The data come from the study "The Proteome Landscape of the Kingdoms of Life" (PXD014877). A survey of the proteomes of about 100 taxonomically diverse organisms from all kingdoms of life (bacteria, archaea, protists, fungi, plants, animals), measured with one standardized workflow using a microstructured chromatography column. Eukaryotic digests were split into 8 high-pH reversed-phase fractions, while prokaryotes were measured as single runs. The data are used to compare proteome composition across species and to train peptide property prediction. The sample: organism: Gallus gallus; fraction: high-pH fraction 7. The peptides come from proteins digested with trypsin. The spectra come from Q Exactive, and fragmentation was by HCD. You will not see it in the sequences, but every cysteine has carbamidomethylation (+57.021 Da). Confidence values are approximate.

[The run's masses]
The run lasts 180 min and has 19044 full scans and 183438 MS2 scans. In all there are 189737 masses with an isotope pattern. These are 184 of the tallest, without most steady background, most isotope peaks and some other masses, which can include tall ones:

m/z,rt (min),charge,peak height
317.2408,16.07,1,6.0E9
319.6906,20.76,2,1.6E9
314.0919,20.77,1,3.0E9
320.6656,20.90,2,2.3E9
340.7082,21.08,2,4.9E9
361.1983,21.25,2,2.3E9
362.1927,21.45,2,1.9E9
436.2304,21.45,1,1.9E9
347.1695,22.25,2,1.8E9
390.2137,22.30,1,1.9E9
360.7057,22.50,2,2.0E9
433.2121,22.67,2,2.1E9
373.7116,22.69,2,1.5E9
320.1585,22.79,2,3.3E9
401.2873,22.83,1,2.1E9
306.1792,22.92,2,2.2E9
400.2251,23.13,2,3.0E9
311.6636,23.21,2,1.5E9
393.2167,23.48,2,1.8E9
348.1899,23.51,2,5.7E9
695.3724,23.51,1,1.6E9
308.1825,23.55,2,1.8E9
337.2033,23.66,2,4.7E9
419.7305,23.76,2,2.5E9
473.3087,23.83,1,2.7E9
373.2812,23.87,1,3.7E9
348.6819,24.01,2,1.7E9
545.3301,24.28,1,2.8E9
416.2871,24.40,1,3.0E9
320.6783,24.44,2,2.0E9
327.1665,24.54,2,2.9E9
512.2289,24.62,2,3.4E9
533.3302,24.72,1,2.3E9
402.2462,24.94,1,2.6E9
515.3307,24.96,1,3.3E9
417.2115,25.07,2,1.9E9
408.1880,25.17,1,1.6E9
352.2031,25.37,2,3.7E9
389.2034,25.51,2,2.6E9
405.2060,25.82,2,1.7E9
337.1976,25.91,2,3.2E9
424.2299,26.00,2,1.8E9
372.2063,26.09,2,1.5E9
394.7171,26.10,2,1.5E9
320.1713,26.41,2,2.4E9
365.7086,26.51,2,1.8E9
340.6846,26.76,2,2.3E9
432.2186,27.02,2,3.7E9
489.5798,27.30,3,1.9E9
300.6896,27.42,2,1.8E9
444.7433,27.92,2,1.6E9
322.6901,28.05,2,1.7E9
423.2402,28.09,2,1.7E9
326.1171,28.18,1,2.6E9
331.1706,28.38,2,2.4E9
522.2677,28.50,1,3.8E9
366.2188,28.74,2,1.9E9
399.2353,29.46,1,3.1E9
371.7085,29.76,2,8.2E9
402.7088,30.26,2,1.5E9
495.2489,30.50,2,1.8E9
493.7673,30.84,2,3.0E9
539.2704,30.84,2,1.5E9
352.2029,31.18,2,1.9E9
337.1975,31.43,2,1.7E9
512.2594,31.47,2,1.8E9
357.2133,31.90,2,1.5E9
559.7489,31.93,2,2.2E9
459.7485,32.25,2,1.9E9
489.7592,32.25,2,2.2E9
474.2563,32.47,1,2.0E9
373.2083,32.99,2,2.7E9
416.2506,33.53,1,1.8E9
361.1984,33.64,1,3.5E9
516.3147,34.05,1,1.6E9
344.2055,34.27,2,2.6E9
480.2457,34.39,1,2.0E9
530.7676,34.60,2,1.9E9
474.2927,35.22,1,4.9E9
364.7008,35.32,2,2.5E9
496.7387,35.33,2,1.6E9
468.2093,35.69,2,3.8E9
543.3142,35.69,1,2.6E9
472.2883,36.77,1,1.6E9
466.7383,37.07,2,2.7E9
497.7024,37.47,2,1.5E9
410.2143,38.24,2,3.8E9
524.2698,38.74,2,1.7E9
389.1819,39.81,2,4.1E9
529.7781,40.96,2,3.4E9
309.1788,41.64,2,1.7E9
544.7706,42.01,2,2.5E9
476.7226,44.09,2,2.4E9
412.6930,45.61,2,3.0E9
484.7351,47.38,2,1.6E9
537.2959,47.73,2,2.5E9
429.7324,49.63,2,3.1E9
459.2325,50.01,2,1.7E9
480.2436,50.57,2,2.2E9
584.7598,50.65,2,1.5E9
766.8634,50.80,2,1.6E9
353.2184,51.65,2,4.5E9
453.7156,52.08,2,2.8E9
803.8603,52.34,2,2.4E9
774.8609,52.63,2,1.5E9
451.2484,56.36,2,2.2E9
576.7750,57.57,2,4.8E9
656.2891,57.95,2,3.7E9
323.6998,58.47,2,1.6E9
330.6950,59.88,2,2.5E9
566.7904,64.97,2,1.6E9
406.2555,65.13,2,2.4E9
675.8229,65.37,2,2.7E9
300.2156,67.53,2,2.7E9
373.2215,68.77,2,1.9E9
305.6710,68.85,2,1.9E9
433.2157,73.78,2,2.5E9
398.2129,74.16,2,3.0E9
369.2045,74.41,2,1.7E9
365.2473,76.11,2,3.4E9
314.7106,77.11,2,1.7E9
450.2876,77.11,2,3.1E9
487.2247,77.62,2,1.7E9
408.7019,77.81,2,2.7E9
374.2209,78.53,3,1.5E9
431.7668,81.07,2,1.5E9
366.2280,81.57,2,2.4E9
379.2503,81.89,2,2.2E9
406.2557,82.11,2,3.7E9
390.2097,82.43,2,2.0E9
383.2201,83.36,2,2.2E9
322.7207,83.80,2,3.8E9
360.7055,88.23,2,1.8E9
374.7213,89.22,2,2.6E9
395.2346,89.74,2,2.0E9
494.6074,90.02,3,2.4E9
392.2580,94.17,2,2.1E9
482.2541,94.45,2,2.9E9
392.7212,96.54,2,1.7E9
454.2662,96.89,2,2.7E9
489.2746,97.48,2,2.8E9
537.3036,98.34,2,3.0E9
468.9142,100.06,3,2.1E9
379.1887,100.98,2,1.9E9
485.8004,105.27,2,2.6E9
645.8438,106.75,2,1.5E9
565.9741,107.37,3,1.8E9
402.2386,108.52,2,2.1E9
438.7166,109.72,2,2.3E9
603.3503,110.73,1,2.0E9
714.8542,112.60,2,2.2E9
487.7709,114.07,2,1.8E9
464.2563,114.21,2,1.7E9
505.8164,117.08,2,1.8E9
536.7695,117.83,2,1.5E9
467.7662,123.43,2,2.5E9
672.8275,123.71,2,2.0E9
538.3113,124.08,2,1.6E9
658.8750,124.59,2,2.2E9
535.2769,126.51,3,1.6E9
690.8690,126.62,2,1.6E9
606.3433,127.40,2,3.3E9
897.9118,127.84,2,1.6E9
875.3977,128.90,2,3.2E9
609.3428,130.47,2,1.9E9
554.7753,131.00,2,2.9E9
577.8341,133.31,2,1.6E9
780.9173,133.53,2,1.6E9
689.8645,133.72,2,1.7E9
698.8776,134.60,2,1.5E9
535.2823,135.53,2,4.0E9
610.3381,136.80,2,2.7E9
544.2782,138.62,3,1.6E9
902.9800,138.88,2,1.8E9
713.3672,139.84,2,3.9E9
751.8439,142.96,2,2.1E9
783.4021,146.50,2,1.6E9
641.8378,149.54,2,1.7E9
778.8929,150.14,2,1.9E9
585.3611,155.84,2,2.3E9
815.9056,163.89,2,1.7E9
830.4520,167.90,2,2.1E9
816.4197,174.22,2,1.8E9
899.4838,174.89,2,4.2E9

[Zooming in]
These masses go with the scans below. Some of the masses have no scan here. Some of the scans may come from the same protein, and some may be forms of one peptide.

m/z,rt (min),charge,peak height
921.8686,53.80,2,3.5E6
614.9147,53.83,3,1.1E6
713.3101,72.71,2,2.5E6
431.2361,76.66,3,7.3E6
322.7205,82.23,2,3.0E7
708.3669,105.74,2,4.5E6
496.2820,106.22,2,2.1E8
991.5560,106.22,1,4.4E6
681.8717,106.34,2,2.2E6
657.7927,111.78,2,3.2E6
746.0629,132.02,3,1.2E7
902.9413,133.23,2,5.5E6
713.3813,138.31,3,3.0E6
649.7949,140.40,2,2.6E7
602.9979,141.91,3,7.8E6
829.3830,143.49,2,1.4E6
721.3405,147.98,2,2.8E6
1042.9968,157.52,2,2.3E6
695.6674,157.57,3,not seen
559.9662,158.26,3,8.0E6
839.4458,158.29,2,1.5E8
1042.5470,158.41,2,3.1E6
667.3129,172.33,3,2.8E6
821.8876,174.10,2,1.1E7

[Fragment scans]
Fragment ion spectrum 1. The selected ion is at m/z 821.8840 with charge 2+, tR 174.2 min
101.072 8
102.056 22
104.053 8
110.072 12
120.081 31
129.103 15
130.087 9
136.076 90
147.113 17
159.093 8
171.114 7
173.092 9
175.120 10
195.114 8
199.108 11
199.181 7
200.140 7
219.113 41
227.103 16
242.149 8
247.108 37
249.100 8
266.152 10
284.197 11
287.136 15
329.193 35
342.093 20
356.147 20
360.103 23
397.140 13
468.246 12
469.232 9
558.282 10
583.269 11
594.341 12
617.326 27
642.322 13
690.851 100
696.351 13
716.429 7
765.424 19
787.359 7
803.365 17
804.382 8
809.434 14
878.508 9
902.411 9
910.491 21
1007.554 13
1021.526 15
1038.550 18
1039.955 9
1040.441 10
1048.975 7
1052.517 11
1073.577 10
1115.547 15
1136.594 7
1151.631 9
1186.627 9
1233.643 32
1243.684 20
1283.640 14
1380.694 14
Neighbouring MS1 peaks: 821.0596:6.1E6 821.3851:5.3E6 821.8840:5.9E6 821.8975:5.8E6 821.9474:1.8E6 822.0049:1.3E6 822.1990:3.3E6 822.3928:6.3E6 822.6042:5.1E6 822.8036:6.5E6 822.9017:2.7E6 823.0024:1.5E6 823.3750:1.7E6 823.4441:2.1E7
Likeliest peptide: EDDMLQTLLDASYK selected as M+1
P(correct): 90%
From: Lanosterol 14-alpha demethylase (CYP51, Q0KKP5)
Matched peaks:
| m/z | ion |
|---|---|
| 101.072 | Imm-Q |
| 102.056 | a1 |
| 104.053 | Imm-M |
| 129.103 | y1-H2O |
| 130.087 | y1-NH3 |
| 136.076 | Imm-Y |
| 147.113 | y1 |
| 342.093 | b3-H2O |
| 360.103 | b3 |
| 468.246 | y4 |
| 583.269 | y5 |
| 690.851 | y12-NH3++ |
| 696.351 | y6 |
| 809.434 | y7 |
| 910.491 | y8 |
| 1021.526 | y9-NH3 |
| 1038.550 | y9 |
| 1151.631 | y10 |
| 1380.694 | y12-NH3 |

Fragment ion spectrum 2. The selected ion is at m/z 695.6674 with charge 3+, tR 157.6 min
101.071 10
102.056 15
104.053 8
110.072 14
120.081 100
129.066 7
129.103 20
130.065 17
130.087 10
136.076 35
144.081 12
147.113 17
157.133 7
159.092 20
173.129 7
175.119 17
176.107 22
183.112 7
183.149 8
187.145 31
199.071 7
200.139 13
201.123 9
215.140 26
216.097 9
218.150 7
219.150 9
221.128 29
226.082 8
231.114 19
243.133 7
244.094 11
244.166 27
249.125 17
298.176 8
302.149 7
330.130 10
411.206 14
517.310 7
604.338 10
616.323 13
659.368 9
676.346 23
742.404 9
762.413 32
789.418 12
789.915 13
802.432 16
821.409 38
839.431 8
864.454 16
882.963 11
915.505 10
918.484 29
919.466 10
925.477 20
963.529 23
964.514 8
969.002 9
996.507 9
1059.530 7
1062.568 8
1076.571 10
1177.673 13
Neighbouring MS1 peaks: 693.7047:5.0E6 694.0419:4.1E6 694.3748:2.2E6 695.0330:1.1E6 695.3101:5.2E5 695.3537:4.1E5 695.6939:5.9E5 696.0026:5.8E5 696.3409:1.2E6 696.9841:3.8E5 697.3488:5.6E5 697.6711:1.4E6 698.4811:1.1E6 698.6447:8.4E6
Likeliest peptide: SSDSGNWIEIAYGTSSGVVR
P(correct): 90%
From: SH3KBP1 binding protein 1 (A0A8V0Y0A2)
Matched peaks:
| m/z | ion |
|---|---|
| 102.056 | Imm-E |
| 136.076 | Imm-Y |
| 159.092 | Imm-W |
| 175.119 | y1 |
| 517.310 | y5 |
| 604.338 | y6 |
| 762.413 | y8 |
| 925.477 | y9 |
| 996.507 | y10 |

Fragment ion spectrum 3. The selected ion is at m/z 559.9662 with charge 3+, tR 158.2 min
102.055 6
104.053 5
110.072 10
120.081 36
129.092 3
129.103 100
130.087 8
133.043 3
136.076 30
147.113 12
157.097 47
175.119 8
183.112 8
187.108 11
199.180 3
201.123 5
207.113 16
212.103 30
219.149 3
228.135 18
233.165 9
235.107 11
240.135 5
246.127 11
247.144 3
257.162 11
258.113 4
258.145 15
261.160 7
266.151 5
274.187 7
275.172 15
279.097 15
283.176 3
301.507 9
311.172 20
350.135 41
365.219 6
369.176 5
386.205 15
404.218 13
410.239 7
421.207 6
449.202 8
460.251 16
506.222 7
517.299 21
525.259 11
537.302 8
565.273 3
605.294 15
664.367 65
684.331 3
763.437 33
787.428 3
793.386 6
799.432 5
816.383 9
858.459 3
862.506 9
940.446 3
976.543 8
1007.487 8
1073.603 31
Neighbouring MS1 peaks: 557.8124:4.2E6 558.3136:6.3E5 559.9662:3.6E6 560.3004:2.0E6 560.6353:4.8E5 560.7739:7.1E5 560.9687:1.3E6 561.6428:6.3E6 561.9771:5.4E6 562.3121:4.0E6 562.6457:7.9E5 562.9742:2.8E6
Likeliest peptide: GVAYDVPNVVFLEQK
P(correct): 99%
From: Lanosterol 14-alpha demethylase (CYP51, Q0KKP5)
Matched peaks:
| m/z | ion |
|---|---|
| 102.055 | Imm-E |
| 120.081 | Imm-F |
| 129.103 | a2 |
| 130.087 | y1-NH3 |
| 136.076 | Imm-Y |
| 147.113 | y1 |
| 157.097 | b2 |
| 207.113 | int. AY-CO |
| 212.103 | int. PN |
| 219.149 | int. VF-CO |
| 228.135 | b3 |
| 233.165 | int. FL-CO |
| 235.107 | int. AY |
| 247.144 | int. VF |
| 257.162 | y2-H2O |
| 258.145 | y2-NH3 |
| 261.160 | int. FL |
| 275.172 | y2 |
| 279.097 | int. YD |
| 311.172 | int. VPN |
| 350.135 | int. AYD |
| 386.205 | y3-H2O |
| 404.218 | y3 |
| 410.239 | int. VPNV |
| 449.202 | int. VAYD |
| 506.222 | b5 |
| 517.299 | y4 |
| 537.302 | y9++ |
| 605.294 | b6 |
| 664.367 | y5 |
| 684.331 | b7-H2O |
| 763.437 | y6 |
| 816.383 | b8 |
| 862.506 | y7 |
| 976.543 | y8 |
| 1073.603 | y9 |

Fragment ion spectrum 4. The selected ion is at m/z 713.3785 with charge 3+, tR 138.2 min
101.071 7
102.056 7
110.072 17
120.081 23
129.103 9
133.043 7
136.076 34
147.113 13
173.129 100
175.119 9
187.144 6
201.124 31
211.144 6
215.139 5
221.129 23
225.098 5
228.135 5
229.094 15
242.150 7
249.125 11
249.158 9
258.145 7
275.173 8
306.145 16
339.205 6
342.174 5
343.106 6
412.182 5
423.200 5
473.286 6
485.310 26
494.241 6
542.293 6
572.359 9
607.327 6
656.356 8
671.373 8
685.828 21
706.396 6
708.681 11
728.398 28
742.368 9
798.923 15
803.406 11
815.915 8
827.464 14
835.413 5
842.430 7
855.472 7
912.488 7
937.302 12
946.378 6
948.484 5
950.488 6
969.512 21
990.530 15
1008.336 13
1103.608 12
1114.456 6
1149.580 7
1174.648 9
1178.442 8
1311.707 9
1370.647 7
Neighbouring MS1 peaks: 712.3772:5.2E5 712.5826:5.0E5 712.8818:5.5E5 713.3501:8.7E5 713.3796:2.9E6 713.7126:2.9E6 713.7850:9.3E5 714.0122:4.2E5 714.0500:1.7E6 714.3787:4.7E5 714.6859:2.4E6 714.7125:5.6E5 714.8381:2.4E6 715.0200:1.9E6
Likeliest peptide: SINNLADVHALYVGGEPLQK
P(correct): 99%
From: DNA polymerase subunit gamma-1 (POLG, A0A8V0Z1D7)
Matched peaks:
| m/z | ion |
|---|---|
| 101.071 | Imm-Q |
| 102.056 | Imm-E |
| 110.072 | Imm-H |
| 129.103 | y1-H2O |
| 136.076 | Imm-Y |
| 147.113 | y1 |
| 173.129 | a2 |
| 201.124 | b2 |
| 211.144 | int. PL |
| 228.135 | int. IN |
| 229.094 | int. NN |
| 242.150 | int. LQ |
| 258.145 | y2-NH3 |
| 275.173 | y2 |
| 339.205 | int. PLQ |
| 412.182 | b4-NH3 |
| 423.200 | int. ADVH |
| 485.310 | y4 |
| 542.293 | b5 |
| 656.356 | y12++ |
| 671.373 | y6 |
| 728.398 | y7 |
| 798.923 | y15++ |
| 827.464 | y8 |
| 855.472 | y16++ |
| 912.488 | y17++ |
| 969.512 | y18++ |
| 990.530 | y9 |
| 1103.608 | y10 |
| 1174.648 | y11 |
| 1311.707 | y12 |

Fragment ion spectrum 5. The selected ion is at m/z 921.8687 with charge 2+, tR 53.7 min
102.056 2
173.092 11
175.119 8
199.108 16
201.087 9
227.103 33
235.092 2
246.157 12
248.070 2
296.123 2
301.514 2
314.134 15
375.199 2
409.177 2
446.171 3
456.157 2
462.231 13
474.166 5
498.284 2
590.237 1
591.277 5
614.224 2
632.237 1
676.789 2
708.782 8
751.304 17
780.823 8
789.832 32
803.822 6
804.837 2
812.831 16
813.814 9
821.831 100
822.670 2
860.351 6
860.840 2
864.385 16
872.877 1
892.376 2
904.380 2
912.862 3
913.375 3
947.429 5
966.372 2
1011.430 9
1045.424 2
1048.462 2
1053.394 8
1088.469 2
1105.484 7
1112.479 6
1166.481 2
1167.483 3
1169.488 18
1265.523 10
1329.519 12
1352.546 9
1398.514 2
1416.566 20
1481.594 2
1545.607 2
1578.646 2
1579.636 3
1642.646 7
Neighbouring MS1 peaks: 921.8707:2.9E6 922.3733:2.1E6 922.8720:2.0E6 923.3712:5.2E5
Likeliest peptide: AEPESCGTM[Oxidation]LCESEAR
P(correct): 99%
From: Long-chain-fatty-acid--CoA ligase ACSBG2 (ACSBG2, A0A8V1AEQ6)
Matched peaks:
| m/z | ion |
|---|---|
| 102.056 | Imm-E |
| 173.092 | a2 |
| 175.119 | y1 |
| 199.108 | int. EP-CO |
| 201.087 | b2 |
| 227.103 | int. EP |
| 246.157 | y2 |
| 248.070 | int. SC |
| 296.123 | int. PES-H2O |
| 314.134 | int. PES |
| 375.199 | y3 |
| 409.177 | b4-H2O |
| 462.231 | y4 |
| 474.166 | int. PESC |
| 591.277 | y5 |
| 632.237 | int. PESCGT |
| 708.782 | y12++ |
| 751.304 | y6 |
| 789.832 | y14-CH4SO++ |
| 812.831 | y14-H2O++ |
| 821.831 | y14++ |
| 864.385 | y7 |
| 912.862 | parent-H2O++ |
| 947.429 | y8-CH4SO |
| 1011.430 | y8 |
| 1112.479 | y9 |
| 1169.488 | y10 |
| 1265.523 | y11-CH4SO |
| 1329.519 | y11 |
| 1416.566 | y12 |
| 1481.594 | y13-CH4SO |
| 1545.607 | y13 |
| 1578.646 | y14-CH4SO |
| 1579.636 | y14-CH4SO isotope |
| 1642.646 | y14 |

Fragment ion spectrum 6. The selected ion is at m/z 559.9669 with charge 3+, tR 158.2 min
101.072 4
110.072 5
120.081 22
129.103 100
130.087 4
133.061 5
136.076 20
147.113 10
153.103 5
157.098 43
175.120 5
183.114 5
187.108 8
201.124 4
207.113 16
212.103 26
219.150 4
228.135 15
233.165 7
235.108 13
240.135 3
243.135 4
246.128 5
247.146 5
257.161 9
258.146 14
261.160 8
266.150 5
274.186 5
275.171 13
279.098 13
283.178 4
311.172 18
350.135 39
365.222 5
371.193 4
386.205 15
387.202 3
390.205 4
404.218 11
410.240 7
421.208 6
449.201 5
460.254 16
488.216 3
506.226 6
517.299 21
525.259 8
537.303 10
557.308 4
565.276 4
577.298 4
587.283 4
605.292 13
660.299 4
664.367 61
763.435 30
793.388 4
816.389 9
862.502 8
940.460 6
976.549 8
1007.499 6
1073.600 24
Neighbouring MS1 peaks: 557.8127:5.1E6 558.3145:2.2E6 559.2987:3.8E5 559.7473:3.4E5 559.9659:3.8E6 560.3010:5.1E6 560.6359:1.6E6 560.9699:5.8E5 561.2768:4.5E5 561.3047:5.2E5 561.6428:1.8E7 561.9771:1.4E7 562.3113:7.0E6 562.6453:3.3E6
The same precursor as scan 3 and at about the same time. Recurring here: that scan's y3, y4, y5, y6, y7, y8, y9 and y9++.
Likeliest peptide: GVAYDVPNVVFLEQK
P(correct): 99%
From: Lanosterol 14-alpha demethylase (CYP51, Q0KKP5)
Matched peaks:
| m/z | ion |
|---|---|
| 101.072 | Imm-Q |
| 120.081 | Imm-F |
| 129.103 | a2 |
| 130.087 | y1-NH3 |
| 136.076 | Imm-Y |
| 147.113 | y1 |
| 157.098 | b2 |
| 207.113 | int. AY-CO |
| 212.103 | int. PN |
| 219.150 | int. VF-CO |
| 228.135 | b3 |
| 233.165 | int. FL-CO |
| 235.108 | int. AY |
| 243.135 | int. LE |
| 247.146 | int. VF |
| 257.161 | y2-H2O |
| 258.146 | y2-NH3 |
| 261.160 | int. FL |
| 275.171 | y2 |
| 279.098 | int. YD |
| 311.172 | int. VPN |
| 350.135 | int. AYD |
| 371.193 | int. LEQ |
| 386.205 | y3-H2O |
| 390.205 | int. FLE |
| 404.218 | y3 |
| 410.240 | int. VPNV |
| 449.201 | int. VAYD |
| 460.254 | int. NVVF |
| 488.216 | b5-H2O |
| 506.226 | b5 |
| 517.299 | y4 |
| 537.303 | y9++ |
| 557.308 | int. PNVVF |
| 577.298 | a6 |
| 587.283 | b6-H2O |
| 605.292 | b6 |
| 664.367 | y5 |
| 763.435 | y6 |
| 816.389 | b8 |
| 862.502 | y7 |
| 976.549 | y8 |
| 1073.600 | y9 |

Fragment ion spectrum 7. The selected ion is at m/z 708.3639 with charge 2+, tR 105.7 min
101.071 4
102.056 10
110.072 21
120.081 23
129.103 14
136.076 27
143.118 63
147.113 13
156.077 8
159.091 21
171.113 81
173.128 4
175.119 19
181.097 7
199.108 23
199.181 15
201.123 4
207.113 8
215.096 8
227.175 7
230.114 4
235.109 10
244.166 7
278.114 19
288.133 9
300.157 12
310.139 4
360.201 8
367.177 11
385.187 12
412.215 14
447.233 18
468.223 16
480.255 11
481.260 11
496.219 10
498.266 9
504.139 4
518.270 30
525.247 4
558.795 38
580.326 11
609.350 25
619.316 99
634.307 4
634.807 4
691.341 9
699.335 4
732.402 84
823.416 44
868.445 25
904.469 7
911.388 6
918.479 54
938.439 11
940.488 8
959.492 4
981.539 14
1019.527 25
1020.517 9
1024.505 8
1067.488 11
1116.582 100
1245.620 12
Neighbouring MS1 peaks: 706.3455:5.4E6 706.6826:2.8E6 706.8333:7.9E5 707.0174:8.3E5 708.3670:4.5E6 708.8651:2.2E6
Likeliest peptide: AVEPTWLTASNAR
P(correct): 90%
From: DNA polymerase subunit gamma-1 (POLG, A0A8V0Z1D7)
Matched peaks:
| m/z | ion |
|---|---|
| 102.056 | Imm-E |
| 143.118 | a2 |
| 159.091 | Imm-W |
| 171.113 | b2 |
| 175.119 | y1 |
| 181.097 | int. PT-H2O |
| 199.108 | int. PT |
| 288.133 | int. TW |
| 300.157 | b3 |
| 360.201 | y3 |
| 367.177 | int. PTW-H2O |
| 385.187 | int. PTW |
| 447.233 | y4 |
| 518.270 | y5 |
| 558.795 | y10++ |
| 619.316 | y6 |
| 732.402 | y7 |
| 918.479 | y8 |
| 1019.527 | y9 |
| 1116.582 | y10 |
| 1245.620 | y11 |

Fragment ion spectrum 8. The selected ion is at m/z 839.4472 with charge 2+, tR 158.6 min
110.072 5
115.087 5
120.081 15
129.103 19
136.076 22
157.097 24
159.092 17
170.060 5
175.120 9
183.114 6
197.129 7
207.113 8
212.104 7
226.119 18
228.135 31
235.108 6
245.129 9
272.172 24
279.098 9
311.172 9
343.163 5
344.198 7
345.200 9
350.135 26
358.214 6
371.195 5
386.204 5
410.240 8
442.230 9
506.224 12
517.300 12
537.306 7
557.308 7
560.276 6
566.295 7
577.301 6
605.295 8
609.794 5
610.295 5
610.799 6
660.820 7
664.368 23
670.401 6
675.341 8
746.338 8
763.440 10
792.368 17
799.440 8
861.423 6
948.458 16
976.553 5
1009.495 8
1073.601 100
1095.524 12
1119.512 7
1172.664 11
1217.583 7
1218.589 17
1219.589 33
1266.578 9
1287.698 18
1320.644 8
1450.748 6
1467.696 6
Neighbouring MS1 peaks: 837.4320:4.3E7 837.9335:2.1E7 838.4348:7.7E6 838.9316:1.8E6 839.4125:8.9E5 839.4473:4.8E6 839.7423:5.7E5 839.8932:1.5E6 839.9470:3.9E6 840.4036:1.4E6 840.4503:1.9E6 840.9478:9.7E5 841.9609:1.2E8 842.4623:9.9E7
The same neutral mass as scan 6, in a different charge state and at about the same time. Shared peaks include scan 6's b5, b6, y4, y5, y6, y8, y9 and y9++.
Likeliest peptide: GVAYDVPNVVFLEQK
P(correct): 99%
From: Lanosterol 14-alpha demethylase (CYP51, Q0KKP5)
Matched peaks:
| m/z | ion |
|---|---|
| 120.081 | Imm-F |
| 129.103 | a2 |
| 136.076 | Imm-Y |
| 157.097 | b2 |
| 197.129 | int. VP |
| 207.113 | int. AY-CO |
| 212.104 | int. PN |
| 228.135 | b3 |
| 235.108 | int. AY |
| 279.098 | int. YD |
| 311.172 | int. VPN |
| 350.135 | int. AYD |
| 371.195 | int. LEQ |
| 386.204 | y3-H2O |
| 410.240 | int. VPNV |
| 506.224 | b5 |
| 517.300 | y4 |
| 537.306 | y9++ |
| 557.308 | int. PNVVF |
| 577.301 | a6 |
| 605.295 | b6 |
| 664.368 | y5 |
| 763.440 | y6 |
| 976.553 | y8 |
| 1073.601 | y9 |
| 1172.664 | y10 |
| 1287.698 | y11 |
| 1450.748 | y12 |

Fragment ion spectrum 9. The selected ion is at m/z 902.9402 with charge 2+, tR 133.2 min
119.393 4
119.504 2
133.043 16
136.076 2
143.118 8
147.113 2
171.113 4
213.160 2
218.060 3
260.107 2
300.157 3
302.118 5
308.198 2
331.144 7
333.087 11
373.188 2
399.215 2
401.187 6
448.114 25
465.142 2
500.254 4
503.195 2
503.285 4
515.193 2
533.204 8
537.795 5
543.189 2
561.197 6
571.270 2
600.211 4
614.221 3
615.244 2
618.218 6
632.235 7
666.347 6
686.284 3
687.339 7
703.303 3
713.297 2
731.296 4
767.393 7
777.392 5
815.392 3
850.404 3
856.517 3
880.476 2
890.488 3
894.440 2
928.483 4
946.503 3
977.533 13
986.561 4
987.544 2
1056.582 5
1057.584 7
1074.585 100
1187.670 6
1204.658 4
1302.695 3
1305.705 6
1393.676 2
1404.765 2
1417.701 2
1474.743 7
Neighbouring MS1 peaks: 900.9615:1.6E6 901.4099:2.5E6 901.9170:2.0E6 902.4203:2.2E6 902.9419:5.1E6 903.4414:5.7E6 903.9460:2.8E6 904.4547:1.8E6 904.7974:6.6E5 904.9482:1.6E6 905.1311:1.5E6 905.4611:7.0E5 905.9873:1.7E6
Likeliest peptide: AVCGDDLPPLTYDQLK
P(correct): 99%
From: Lanosterol 14-alpha demethylase (CYP51, Q0KKP5)
Matched peaks:
| m/z | ion |
|---|---|
| 133.043 | Imm-C(cam) |
| 136.076 | Imm-Y |
| 143.118 | a2 |
| 147.113 | y1 |
| 171.113 | b2 |
| 218.060 | int. CG |
| 260.107 | int. VC |
| 308.198 | int. LPP |
| 331.144 | b3 |
| 333.087 | int. CGD |
| 448.114 | int. CGDD |
| 503.195 | b5 |
| 503.285 | y4 |
| 537.795 | y9++ |
| 600.211 | b6-H2O |
| 618.218 | b6 |
| 666.347 | y5 |
| 687.339 | int. PPLTYD |
| 713.297 | b7-H2O |
| 767.393 | y6 |
| 880.476 | y7 |
| 977.533 | y8 |
| 1056.582 | y9-H2O |
| 1074.585 | y9 |
| 1187.670 | y10 |
| 1302.695 | y11 |
| 1474.743 | y13 |

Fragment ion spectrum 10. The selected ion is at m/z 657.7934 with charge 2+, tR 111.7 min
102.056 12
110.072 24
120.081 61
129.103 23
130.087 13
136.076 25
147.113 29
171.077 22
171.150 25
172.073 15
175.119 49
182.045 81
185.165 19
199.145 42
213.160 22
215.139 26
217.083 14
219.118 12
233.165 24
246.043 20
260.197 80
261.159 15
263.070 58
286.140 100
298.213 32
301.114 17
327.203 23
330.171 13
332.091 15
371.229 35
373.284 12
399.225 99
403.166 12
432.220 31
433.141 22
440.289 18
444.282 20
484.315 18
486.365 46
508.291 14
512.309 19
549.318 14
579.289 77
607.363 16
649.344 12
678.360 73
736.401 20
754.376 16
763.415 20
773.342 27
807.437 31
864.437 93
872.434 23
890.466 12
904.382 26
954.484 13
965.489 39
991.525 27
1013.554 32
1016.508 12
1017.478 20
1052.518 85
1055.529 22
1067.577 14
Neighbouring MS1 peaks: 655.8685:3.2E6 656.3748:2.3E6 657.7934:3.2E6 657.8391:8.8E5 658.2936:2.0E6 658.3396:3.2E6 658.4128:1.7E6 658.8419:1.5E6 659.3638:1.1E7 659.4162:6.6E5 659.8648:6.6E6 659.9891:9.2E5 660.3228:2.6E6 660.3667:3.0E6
Likeliest peptide: DM[Oxidation]STWVFGAER
P(correct): 99%
From: Periodic tryptophan protein 2 homolog (PWP2, Q15269, Homo sapiens)
Matched peaks:
| m/z | ion |
|---|---|
| 102.056 | Imm-E |
| 120.081 | Imm-F |
| 175.119 | y1 |
| 263.070 | b2 |
| 332.091 | b3-H2O |
| 432.220 | y4 |
| 433.141 | b4-H2O |
| 579.289 | y5 |
| 678.360 | y6 |
| 864.437 | y7 |
| 965.489 | y8 |
| 1052.518 | y9 |

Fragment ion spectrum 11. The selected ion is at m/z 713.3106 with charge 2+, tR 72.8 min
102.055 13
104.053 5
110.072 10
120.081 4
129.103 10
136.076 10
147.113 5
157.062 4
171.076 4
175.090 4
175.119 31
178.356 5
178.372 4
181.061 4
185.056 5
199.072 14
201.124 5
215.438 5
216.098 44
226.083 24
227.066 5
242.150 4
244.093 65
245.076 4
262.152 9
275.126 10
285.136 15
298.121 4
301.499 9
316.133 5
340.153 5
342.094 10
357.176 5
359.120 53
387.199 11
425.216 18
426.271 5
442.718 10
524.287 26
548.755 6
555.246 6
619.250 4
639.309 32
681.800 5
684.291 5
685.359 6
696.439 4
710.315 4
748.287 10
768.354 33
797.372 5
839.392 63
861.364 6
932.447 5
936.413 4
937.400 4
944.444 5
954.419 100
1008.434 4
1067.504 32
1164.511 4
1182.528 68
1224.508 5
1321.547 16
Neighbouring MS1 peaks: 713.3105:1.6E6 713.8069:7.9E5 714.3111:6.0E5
Likeliest peptide: NEDLN[Deamidated]AEDVYSR
P(correct): 99%
From: Lanosterol 14-alpha demethylase (CYP51, Q0KKP5)
Matched peaks:
| m/z | ion |
|---|---|
| 102.055 | Imm-E |
| 136.076 | Imm-Y |
| 175.119 | y1 |
| 216.098 | a2 |
| 226.083 | b2-H2O |
| 227.066 | b2-NH3 |
| 244.093 | b2 |
| 245.076 | int. ED |
| 262.152 | y2 |
| 342.094 | b3-NH3 |
| 359.120 | b3 |
| 425.216 | y3 |
| 524.287 | y4 |
| 639.309 | y5 |
| 768.354 | y6 |
| 839.392 | y7 |
| 936.413 | y8-H2O |
| 937.400 | y8-NH3 |
| 954.419 | y8 |
| 1067.504 | y9 |
| 1164.511 | y10-H2O |
| 1182.528 | y10 |

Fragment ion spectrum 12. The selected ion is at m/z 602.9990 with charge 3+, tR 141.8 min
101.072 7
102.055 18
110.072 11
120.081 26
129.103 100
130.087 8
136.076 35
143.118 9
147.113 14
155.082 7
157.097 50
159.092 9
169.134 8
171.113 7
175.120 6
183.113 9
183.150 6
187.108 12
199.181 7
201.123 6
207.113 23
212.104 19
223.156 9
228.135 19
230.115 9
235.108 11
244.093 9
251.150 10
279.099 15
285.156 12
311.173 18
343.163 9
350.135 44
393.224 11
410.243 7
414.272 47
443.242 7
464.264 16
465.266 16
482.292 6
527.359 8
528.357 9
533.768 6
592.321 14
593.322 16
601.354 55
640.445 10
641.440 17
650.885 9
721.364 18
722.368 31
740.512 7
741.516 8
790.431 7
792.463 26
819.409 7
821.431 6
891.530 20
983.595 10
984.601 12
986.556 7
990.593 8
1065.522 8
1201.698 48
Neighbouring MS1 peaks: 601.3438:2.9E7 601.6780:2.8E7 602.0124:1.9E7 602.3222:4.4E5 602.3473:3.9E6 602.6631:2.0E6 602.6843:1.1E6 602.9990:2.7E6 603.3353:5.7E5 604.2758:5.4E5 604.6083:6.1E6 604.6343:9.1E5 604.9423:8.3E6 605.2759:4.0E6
Likeliest peptide: GVAYDVPNVVFLEQKK selected as M+1
P(correct): 99%
From: Lanosterol 14-alpha demethylase (CYP51, Q0KKP5)
Matched peaks:
| m/z | ion |
|---|---|
| 101.072 | Imm-Q |
| 102.055 | Imm-E |
| 120.081 | Imm-F |
| 129.103 | a2 |
| 130.087 | y1-NH3 |
| 136.076 | Imm-Y |
| 143.118 | int. VA-CO |
| 147.113 | y1 |
| 157.097 | b2 |
| 171.113 | int. VA |
| 207.113 | int. AY-CO |
| 212.104 | int. PN |
| 228.135 | b3 |
| 235.108 | int. AY |
| 279.099 | int. YD |
| 311.173 | int. VPN |
| 350.135 | int. AYD |
| 410.243 | int. VPNV |
| 601.354 | y10++ |
| 650.885 | y11++ |
| 792.463 | y6 |
| 821.431 | b15-H2O++ |
| 891.530 | y7 |
| 990.593 | y8 |
| 1201.698 | y10 |

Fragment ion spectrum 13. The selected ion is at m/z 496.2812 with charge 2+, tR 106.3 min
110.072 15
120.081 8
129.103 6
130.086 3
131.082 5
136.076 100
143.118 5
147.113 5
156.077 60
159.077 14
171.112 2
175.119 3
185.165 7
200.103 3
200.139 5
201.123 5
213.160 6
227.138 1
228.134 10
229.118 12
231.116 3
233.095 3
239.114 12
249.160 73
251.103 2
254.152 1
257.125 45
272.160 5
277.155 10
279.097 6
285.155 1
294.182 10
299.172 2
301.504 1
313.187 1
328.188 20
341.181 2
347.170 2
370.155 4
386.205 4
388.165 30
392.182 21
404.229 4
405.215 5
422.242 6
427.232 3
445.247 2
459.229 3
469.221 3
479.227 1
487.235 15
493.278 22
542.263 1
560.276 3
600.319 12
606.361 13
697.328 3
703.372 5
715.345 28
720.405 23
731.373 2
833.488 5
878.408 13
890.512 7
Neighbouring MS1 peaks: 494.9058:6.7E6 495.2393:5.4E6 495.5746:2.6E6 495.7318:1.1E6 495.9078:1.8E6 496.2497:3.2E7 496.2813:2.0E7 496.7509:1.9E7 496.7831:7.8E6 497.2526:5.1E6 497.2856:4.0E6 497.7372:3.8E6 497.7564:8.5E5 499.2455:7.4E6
Likeliest peptide: TGLNIAQFK
P(correct): 99%
From: Lanosterol 14-alpha demethylase (CYP51, Q0KKP5)
Matched peaks:
| m/z | ion |
|---|---|
| 120.081 | Imm-F |
| 129.103 | y1-H2O |
| 130.086 | y1-NH3 |
| 131.082 | a2 |
| 147.113 | y1 |
| 159.077 | b2 |
| 254.152 | b3-H2O |
| 272.160 | b3 |
| 277.155 | y2-NH3 |
| 285.155 | int. GLN |
| 294.182 | y2 |
| 299.172 | int. NIA |
| 313.187 | int. IAQ |
| 347.170 | int. AQF |
| 386.205 | b4 |
| 404.229 | y3-H2O |
| 405.215 | y3-NH3 |
| 422.242 | y3 |
| 427.232 | int. NIAQ |
| 493.278 | y4 |
| 606.361 | y5 |
| 703.372 | y6-NH3 |
| 720.405 | y6 |
| 833.488 | y7 |
| 890.512 | y8 |

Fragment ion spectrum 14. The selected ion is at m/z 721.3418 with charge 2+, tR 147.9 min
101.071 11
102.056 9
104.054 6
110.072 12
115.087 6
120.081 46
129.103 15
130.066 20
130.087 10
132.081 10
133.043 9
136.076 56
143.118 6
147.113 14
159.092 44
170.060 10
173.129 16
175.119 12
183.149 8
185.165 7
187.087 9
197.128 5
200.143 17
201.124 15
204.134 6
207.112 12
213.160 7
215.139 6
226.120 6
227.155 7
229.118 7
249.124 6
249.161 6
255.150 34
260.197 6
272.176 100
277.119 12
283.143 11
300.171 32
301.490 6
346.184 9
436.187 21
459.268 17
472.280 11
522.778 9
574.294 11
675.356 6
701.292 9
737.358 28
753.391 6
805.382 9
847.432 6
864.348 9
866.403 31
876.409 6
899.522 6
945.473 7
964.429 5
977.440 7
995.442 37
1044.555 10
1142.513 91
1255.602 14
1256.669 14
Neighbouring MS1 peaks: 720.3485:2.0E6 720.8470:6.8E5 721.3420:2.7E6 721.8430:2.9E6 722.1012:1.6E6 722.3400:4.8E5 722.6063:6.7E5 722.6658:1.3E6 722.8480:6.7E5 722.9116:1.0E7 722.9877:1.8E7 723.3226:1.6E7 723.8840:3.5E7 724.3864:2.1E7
Likeliest peptide: WLFEEYDINGR
P(correct): 99%
From: DNA polymerase subunit gamma-1 (POLG, A0A8V0Z1D7)
Matched peaks:
| m/z | ion |
|---|---|
| 102.056 | Imm-E |
| 120.081 | Imm-F |
| 136.076 | Imm-Y |
| 159.092 | Imm-W |
| 175.119 | y1 |
| 201.124 | int. DI-CO |
| 229.118 | int. DI |
| 249.124 | int. FE-CO |
| 272.176 | a2 |
| 277.119 | int. FE |
| 300.171 | b2 |
| 346.184 | y3 |
| 459.268 | y4 |
| 574.294 | y5 |
| 737.358 | y6 |
| 866.403 | y7 |
| 977.440 | y8-H2O |
| 995.442 | y8 |
| 1142.513 | y9 |
| 1255.602 | y10 |

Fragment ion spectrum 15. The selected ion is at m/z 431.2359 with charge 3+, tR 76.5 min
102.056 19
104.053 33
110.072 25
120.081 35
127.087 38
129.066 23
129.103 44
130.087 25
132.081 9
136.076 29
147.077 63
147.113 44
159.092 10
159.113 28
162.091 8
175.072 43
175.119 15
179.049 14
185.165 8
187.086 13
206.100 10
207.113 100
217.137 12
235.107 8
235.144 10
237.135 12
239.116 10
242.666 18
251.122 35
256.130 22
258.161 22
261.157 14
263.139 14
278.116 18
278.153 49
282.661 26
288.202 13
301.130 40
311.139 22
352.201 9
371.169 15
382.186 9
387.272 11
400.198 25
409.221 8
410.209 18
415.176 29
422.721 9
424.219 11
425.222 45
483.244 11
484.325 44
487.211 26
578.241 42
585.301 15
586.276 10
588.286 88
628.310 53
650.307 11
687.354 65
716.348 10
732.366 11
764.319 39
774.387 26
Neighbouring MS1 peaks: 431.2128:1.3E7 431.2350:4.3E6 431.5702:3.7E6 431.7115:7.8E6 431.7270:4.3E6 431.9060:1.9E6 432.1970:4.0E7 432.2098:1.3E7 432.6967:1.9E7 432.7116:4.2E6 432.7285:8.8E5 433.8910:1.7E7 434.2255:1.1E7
Likeliest peptide: NMRDPPPPVIR
P(correct): 30%
Close rivals: MIHTPNNPVIR 25%
Different peptides fit this precursor.
Matched peaks for the leading candidate:
| m/z | ion |
|---|---|
| 104.053 | Imm-M |
| 175.119 | y1 |
| 242.666 | y4++ |
| 288.202 | y2 |
| 387.272 | y3 |
| 484.325 | y4 |

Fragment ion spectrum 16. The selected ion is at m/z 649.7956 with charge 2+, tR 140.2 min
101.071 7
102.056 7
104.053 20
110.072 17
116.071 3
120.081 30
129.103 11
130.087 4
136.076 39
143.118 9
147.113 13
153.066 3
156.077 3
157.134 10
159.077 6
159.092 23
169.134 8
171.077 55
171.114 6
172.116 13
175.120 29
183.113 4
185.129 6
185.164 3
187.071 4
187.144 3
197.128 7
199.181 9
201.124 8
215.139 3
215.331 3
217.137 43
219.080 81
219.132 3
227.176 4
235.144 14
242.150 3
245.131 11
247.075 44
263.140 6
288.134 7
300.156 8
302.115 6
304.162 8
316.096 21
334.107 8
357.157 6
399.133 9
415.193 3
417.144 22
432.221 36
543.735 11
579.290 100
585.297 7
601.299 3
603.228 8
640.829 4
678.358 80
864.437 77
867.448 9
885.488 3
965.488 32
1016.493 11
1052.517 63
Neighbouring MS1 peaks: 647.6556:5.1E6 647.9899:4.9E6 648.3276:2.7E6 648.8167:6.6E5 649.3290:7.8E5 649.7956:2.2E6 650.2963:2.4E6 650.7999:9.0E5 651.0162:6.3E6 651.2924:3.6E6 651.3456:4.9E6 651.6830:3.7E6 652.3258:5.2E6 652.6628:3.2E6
Compared with scan 10, this peptide measures about 16.00 Da lighter. Recurring here: that scan's y1, y4, y5, y6, y7, y8 and y9. Moved by the same mass: that scan's b2 to 247.075.
Likeliest peptide: DMSTWVFGAER
P(correct): 99%
From: Periodic tryptophan protein 2 homolog (PWP2, Q15269, Homo sapiens)
Matched peaks:
| m/z | ion |
|---|---|
| 102.056 | Imm-E |
| 104.053 | Imm-M |
| 120.081 | Imm-F |
| 159.092 | Imm-W |
| 175.120 | y1 |
| 219.080 | a2 |
| 247.075 | b2 |
| 288.134 | int. TW |
| 304.162 | y2 |
| 316.096 | b3-H2O |
| 334.107 | b3 |
| 415.193 | y4-NH3 |
| 417.144 | b4-H2O |
| 432.221 | y4 |
| 579.290 | y5 |
| 603.228 | b5-H2O |
| 678.358 | y6 |
| 864.437 | y7 |
| 965.488 | y8 |
| 1052.517 | y9 |

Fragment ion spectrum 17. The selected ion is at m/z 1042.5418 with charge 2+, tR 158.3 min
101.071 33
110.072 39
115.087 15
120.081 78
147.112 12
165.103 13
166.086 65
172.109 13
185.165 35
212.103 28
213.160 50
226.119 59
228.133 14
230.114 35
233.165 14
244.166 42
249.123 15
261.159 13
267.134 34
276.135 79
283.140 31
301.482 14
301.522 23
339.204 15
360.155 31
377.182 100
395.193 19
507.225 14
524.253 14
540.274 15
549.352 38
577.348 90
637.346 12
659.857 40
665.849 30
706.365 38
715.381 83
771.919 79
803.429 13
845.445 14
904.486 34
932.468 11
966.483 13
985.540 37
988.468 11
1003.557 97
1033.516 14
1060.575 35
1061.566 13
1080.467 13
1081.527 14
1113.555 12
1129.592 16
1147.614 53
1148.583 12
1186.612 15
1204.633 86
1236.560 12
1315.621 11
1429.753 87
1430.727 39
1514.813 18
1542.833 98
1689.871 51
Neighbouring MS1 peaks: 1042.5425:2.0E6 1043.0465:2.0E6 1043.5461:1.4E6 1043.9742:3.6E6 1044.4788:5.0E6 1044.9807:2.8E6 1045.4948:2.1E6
Likeliest peptide: VIVQHPETVGSGPQLFQTF
P(correct): 99%
From: SH3KBP1 binding protein 1 (A0A8V0Y0A2) (or a close relative)
Matched peaks:
| m/z | ion |
|---|---|
| 101.071 | Imm-Q |
| 110.072 | Imm-H |
| 120.081 | Imm-F |
| 166.086 | y1 |
| 185.165 | a2 |
| 212.103 | int. QT-H2O |
| 213.160 | b2 |
| 226.119 | int. PQ |
| 228.133 | int. VQ |
| 230.114 | int. QT |
| 233.165 | int. LF-CO |
| 249.123 | y2-H2O |
| 261.159 | int. LF |
| 267.134 | y2 |
| 276.135 | int. FQ |
| 283.140 | int. GPQ |
| 339.204 | int. PQL |
| 377.182 | y3-H2O |
| 395.193 | y3 |
| 524.253 | y4-H2O |
| 549.352 | a5 |
| 577.348 | b5 |
| 637.346 | y5-H2O |
| 706.365 | b14-H2O++ |
| 715.381 | b14++ |
| 771.919 | b15++ |
| 803.429 | b7 |
| 845.445 | b16++ |
| 904.486 | b8 |
| 985.540 | b9-H2O |
| 1003.557 | b9 |
| 1060.575 | b10 |
| 1081.527 | y10 |
| 1129.592 | b11-H2O |
| 1147.614 | b11 |
| 1186.612 | b12-H2O |
| 1204.633 | b12 |
| 1429.753 | b14 |
| 1542.833 | b15 |
| 1689.871 | b16 |

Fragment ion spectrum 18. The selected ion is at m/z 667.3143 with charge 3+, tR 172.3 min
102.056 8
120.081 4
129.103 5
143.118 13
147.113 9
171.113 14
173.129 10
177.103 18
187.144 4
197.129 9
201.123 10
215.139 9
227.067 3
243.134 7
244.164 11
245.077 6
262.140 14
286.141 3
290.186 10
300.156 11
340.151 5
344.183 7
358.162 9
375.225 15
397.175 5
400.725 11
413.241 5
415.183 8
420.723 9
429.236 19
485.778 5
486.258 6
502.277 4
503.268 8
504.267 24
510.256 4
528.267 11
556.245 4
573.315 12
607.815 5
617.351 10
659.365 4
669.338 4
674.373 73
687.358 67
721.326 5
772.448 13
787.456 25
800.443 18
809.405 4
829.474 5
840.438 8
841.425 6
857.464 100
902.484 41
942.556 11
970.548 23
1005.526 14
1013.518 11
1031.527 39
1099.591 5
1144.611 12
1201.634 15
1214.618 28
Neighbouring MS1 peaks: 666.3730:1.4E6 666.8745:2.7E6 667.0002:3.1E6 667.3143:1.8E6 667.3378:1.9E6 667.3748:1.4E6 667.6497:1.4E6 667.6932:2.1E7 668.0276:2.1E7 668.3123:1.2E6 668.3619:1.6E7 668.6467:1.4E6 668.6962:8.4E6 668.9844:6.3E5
Likeliest peptide: SLMNLANDACQLLHEDR
P(correct): 90%
From: DNA polymerase subunit gamma-1 (POLG, A0A8V0Z1D7)
Matched peaks:
| m/z | ion |
|---|---|
| 102.056 | Imm-E |
| 173.129 | a2 |
| 201.123 | b2 |
| 556.245 | y4 |
| 669.338 | y5 |
| 721.326 | y12++ |
Likely interfering peptide: RPFTANLGLEDIGIELDK/3 at m/z 667.69, with y1 147.113, y2 262.140, y3 375.225, b4 502.277, y4 504.267, b5 573.315, y5 617.351, y6 674.373, b6 687.358, y7 787.456, b7 800.443, b8 857.464, y8 902.484, b9 970.548, y9 1031.527, b10 1099.591, y10 1144.611, y11 1201.634, b11 1214.618

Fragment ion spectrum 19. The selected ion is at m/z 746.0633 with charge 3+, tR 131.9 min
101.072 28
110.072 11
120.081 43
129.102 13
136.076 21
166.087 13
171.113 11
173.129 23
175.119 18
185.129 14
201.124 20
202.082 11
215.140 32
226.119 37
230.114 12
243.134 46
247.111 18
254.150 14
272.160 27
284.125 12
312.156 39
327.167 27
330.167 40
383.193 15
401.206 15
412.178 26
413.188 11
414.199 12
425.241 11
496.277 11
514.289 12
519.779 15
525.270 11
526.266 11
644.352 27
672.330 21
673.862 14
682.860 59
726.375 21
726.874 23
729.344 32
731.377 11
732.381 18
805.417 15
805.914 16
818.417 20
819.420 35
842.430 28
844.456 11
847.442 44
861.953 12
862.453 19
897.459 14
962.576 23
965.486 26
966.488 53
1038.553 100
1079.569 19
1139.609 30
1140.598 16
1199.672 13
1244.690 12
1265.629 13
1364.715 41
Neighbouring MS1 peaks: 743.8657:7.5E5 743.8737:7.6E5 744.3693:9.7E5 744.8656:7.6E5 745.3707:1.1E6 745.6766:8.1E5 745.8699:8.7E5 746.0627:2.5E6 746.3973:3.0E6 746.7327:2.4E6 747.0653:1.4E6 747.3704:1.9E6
Likeliest peptide: LESIALSASPQTPVLGCHISR
P(correct): 99%
From: DNA polymerase subunit gamma-1 (POLG, A0A8V0Z1D7)
Matched peaks:
| m/z | ion |
|---|---|
| 101.072 | Imm-Q |
| 110.072 | Imm-H |
| 171.113 | int. LG |
| 173.129 | int. SI-CO |
| 175.119 | y1 |
| 185.129 | int. IA |
| 201.124 | int. SI |
| 215.140 | a2 |
| 226.119 | int. PQ |
| 230.114 | int. QT |
| 243.134 | b2 |
| 254.150 | int. SIA-H2O |
| 272.160 | int. SIA |
| 312.156 | b3-H2O |
| 327.167 | int. PQT |
| 330.167 | b3 |
| 401.206 | int. ESIA |
| 414.199 | int. SPQT |
| 425.241 | b4-H2O |
| 496.277 | b5-H2O |
| 514.289 | b5 |
| 519.779 | y9++ |
| 672.330 | y5 |
| 673.862 | y12-H2O++ |
| 682.860 | y12++ |
| 726.375 | y13++ |
| 726.874 | y13++ isotope |
| 729.344 | y6 |
| 805.417 | y15++ |
| 805.914 | y15++ isotope |
| 842.430 | y7 |
| 861.953 | y16++ |
| 862.453 | y16++ isotope |
| 897.459 | y17++ |
| 1038.553 | y9 |
| 1079.569 | b11-H2O |
| 1139.609 | y10 |
| 1364.715 | y12 |

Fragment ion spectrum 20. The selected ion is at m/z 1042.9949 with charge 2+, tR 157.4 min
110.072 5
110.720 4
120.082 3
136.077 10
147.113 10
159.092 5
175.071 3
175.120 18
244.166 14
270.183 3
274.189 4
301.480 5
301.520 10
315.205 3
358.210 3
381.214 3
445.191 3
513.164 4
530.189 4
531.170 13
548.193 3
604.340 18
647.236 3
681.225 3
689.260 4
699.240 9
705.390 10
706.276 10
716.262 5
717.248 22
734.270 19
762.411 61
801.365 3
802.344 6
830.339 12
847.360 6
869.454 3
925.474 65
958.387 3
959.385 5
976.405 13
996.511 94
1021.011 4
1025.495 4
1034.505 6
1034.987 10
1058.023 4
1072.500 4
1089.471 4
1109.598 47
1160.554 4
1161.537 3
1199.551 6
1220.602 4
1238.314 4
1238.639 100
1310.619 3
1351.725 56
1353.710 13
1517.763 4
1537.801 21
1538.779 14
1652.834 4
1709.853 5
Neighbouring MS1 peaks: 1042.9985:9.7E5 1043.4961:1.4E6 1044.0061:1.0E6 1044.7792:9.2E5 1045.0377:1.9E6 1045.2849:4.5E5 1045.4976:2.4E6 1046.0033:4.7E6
The same neutral mass as scan 2, at another charge and at about the same time. Shared peaks include that scan's y1, y6, y8, y9 and y10.
Likeliest peptide: SSDSGNWIEIAYGTSSGVVR
P(correct): 99%
From: SH3KBP1 binding protein 1 (A0A8V0Y0A2)
Matched peaks:
| m/z | ion |
|---|---|
| 136.077 | Imm-Y |
| 159.092 | Imm-W |
| 175.071 | b2 |
| 175.120 | y1 |
| 274.189 | y2 |
| 530.189 | b6-H2O |
| 531.170 | b6-NH3 |
| 548.193 | b6 |
| 604.340 | y6 |
| 705.390 | y7 |
| 706.276 | a7 |
| 716.262 | b7-H2O |
| 717.248 | b7-NH3 |
| 734.270 | b7 |
| 762.411 | y8 |
| 830.339 | b8-NH3 |
| 847.360 | b8 |
| 925.474 | y9 |
| 958.387 | b9-H2O |
| 959.385 | b9-NH3 |
| 976.405 | b9 |
| 996.511 | y10 |
| 1109.598 | y11 |
| 1238.639 | y12 |
| 1351.725 | y13 |
| 1537.801 | y14 |

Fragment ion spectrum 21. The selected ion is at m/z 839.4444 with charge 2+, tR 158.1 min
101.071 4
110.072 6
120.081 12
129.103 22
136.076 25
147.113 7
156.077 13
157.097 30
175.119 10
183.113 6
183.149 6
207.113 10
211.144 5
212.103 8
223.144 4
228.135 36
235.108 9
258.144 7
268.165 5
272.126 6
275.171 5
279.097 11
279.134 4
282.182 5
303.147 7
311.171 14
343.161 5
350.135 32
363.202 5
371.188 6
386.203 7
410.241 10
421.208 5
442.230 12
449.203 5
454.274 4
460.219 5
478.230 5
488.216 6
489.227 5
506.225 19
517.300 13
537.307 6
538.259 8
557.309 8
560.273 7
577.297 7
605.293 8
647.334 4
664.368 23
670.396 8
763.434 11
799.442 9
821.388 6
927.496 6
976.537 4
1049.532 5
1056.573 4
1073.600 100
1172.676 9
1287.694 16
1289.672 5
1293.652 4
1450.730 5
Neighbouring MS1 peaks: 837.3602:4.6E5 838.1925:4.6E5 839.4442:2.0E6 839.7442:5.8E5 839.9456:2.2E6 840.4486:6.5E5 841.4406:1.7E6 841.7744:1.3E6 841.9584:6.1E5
The same neutral mass as scan 3, at another charge and at about the same time. Recurring here: that scan's y1, y2, y4, y5, y6, y8, y9 and y9++.
Likeliest peptide: GVAYDVPNVVFLEQK
P(correct): 99%
From: Lanosterol 14-alpha demethylase (CYP51, Q0KKP5)
Matched peaks:
| m/z | ion |
|---|---|
| 101.071 | Imm-Q |
| 120.081 | Imm-F |
| 129.103 | a2 |
| 136.076 | Imm-Y |
| 147.113 | y1 |
| 157.097 | b2 |
| 207.113 | int. AY-CO |
| 212.103 | int. PN |
| 228.135 | b3 |
| 235.108 | int. AY |
| 258.144 | y2-NH3 |
| 275.171 | y2 |
| 279.097 | int. YD |
| 311.171 | int. VPN |
| 350.135 | int. AYD |
| 386.203 | y3-H2O |
| 410.241 | int. VPNV |
| 449.203 | int. VAYD |
| 478.230 | a5 |
| 488.216 | b5-H2O |
| 506.225 | b5 |
| 517.300 | y4 |
| 537.307 | y9++ |
| 557.309 | int. PNVVF |
| 577.297 | a6 |
| 605.293 | b6 |
| 647.334 | y5-NH3 |
| 664.368 | y5 |
| 670.396 | int. PNVVFL |
| 763.434 | y6 |
| 976.537 | y8 |
| 1056.573 | y9-NH3 |
| 1073.600 | y9 |
| 1172.676 | y10 |
| 1287.694 | y11 |

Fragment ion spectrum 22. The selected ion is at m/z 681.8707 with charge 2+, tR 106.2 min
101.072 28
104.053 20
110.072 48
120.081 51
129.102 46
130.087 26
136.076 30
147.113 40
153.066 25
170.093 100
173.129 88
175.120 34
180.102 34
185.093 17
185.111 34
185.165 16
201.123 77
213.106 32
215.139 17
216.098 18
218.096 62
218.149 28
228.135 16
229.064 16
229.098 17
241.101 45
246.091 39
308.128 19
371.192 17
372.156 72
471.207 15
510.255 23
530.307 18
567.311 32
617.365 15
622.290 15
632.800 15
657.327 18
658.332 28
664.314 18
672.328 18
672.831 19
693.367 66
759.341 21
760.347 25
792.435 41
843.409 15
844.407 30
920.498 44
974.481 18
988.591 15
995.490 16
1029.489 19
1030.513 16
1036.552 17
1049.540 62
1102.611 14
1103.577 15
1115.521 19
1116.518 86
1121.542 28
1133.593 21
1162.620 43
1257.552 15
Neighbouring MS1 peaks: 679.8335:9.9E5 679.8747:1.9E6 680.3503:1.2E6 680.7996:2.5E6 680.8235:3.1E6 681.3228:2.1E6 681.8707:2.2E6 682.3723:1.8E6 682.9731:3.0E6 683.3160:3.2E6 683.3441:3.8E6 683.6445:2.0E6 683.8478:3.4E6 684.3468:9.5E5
Likeliest peptide: TVIEQVYANGIR
P(correct): 99%
From: E3 ubiquitin-protein ligase MARCHF6 (MARCHF6, O60337, Homo sapiens)
Matched peaks:
| m/z | ion |
|---|---|
| 101.072 | Imm-Q |
| 136.076 | Imm-Y |
| 173.129 | a2 |
| 175.120 | y1 |
| 201.123 | b2 |
| 371.192 | int. IEQ |
| 530.307 | y5 |
| 693.367 | y6 |
| 792.435 | y7 |
| 920.498 | y8 |
| 1049.540 | y9 |
| 1162.620 | y10 |

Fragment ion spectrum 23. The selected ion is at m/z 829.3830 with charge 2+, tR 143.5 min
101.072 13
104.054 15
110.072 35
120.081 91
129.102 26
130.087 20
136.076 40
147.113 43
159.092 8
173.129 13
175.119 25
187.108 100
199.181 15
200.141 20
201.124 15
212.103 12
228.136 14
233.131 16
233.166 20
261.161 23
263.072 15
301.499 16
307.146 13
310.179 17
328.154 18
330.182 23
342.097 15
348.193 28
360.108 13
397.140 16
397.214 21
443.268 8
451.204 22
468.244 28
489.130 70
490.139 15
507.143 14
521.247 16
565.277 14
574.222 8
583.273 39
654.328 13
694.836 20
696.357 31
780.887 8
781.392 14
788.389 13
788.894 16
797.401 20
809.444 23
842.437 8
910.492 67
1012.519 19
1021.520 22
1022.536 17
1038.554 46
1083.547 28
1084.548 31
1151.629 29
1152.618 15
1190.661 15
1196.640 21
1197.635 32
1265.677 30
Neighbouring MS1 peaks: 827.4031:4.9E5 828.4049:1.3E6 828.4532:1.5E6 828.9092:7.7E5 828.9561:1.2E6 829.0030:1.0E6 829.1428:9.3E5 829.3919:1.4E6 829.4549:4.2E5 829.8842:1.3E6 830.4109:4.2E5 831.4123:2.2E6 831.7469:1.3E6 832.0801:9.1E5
Likeliest peptide: EDDM[Oxidation]LQTLLDASYK
P(correct): 99%
From: Lanosterol 14-alpha demethylase (CYP51, Q0KKP5)
Matched peaks:
| m/z | ion |
|---|---|
| 101.072 | Imm-Q |
| 104.054 | Imm-M |
| 129.102 | y1-H2O |
| 130.087 | y1-NH3 |
| 136.076 | Imm-Y |
| 147.113 | y1 |
| 310.179 | y2 |
| 342.097 | b3-H2O |
| 360.108 | b3 |
| 397.214 | y3 |
| 468.244 | y4 |
| 489.130 | b4-H2O |
| 507.143 | b4 |
| 583.273 | y5 |
| 696.357 | y6 |
| 809.444 | y7 |
| 910.492 | y8 |
| 1021.520 | y9-NH3 |
| 1038.554 | y9 |
| 1151.629 | y10 |

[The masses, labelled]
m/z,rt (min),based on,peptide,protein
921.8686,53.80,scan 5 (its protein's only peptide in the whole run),AEPESCGTM[Oxidation]LCESEAR,ACSBG2 (rests on one peptide)
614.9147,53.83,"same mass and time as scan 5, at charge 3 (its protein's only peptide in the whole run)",AEPESCGTM[Oxidation]LCESEAR,ACSBG2 (rests on one peptide)
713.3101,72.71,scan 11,NEDLN[Deamidated]AEDVYSR,CYP51
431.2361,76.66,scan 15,NMRDPPPPVIR (only a guess),-
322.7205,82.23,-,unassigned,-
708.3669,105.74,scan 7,AVEPTWLTASNAR,POLG
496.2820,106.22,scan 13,TGLNIAQFK,CYP51
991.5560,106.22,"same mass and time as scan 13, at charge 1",TGLNIAQFK,CYP51
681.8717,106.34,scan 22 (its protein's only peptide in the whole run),TVIEQVYANGIR,MARCHF6 (rests on one peptide)
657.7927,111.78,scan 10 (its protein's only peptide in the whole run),DM[Oxidation]STWVFGAER,PWP2 (rests on one peptide)
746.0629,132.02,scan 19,LESIALSASPQTPVLGCHISR,POLG
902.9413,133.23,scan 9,AVCGDDLPPLTYDQLK,CYP51
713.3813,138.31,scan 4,SINNLADVHALYVGGEPLQK,POLG
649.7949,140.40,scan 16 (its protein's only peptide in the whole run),DMSTWVFGAER,PWP2 (rests on one peptide)
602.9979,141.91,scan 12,GVAYDVPNVVFLEQKK selected as M+1,CYP51
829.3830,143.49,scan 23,EDDM[Oxidation]LQTLLDASYK,CYP51
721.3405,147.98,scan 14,WLFEEYDINGR,POLG
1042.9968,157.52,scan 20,SSDSGNWIEIAYGTSSGVVR,SH3KBP1 binding protein 1 (A0A8V0Y0A2)
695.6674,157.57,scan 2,SSDSGNWIEIAYGTSSGVVR,SH3KBP1 binding protein 1 (A0A8V0Y0A2)
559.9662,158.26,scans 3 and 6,GVAYDVPNVVFLEQK,CYP51
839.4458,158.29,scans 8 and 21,GVAYDVPNVVFLEQK,CYP51
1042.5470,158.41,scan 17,VIVQHPETVGSGPQLFQTF,SH3KBP1 binding protein 1 (A0A8V0Y0A2) (or a close relative)
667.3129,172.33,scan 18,SLMNLANDACQLLHEDR,POLG
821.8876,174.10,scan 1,EDDMLQTLLDASYK selected as M+1,CYP51

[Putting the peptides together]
- Scans 1, 3, 6, 8, 9, 11, 12, 13, 21 and 23: 6 peptides of Lanosterol 14-alpha demethylase (CYP51, Q0KKP5). These scans cover residues 91-102, 111-126, 130-138, 247-260 and 312-327 of its 472 residues.
- Scans 2, 17 and 20: 2 peptides of SH3KBP1 binding protein 1 (A0A8V0Y0A2). These scans cover residues 308-346 of its 610 residues. 1 of the peptides could also come from a close relative.
- Scans 4, 7, 14, 18 and 19: 5 peptides of DNA polymerase subunit gamma-1 (POLG, A0A8V0Z1D7). These scans cover residues 320-339, 430-446, 810-822, 1018-1038 and 1075-1085 of its 1191 residues.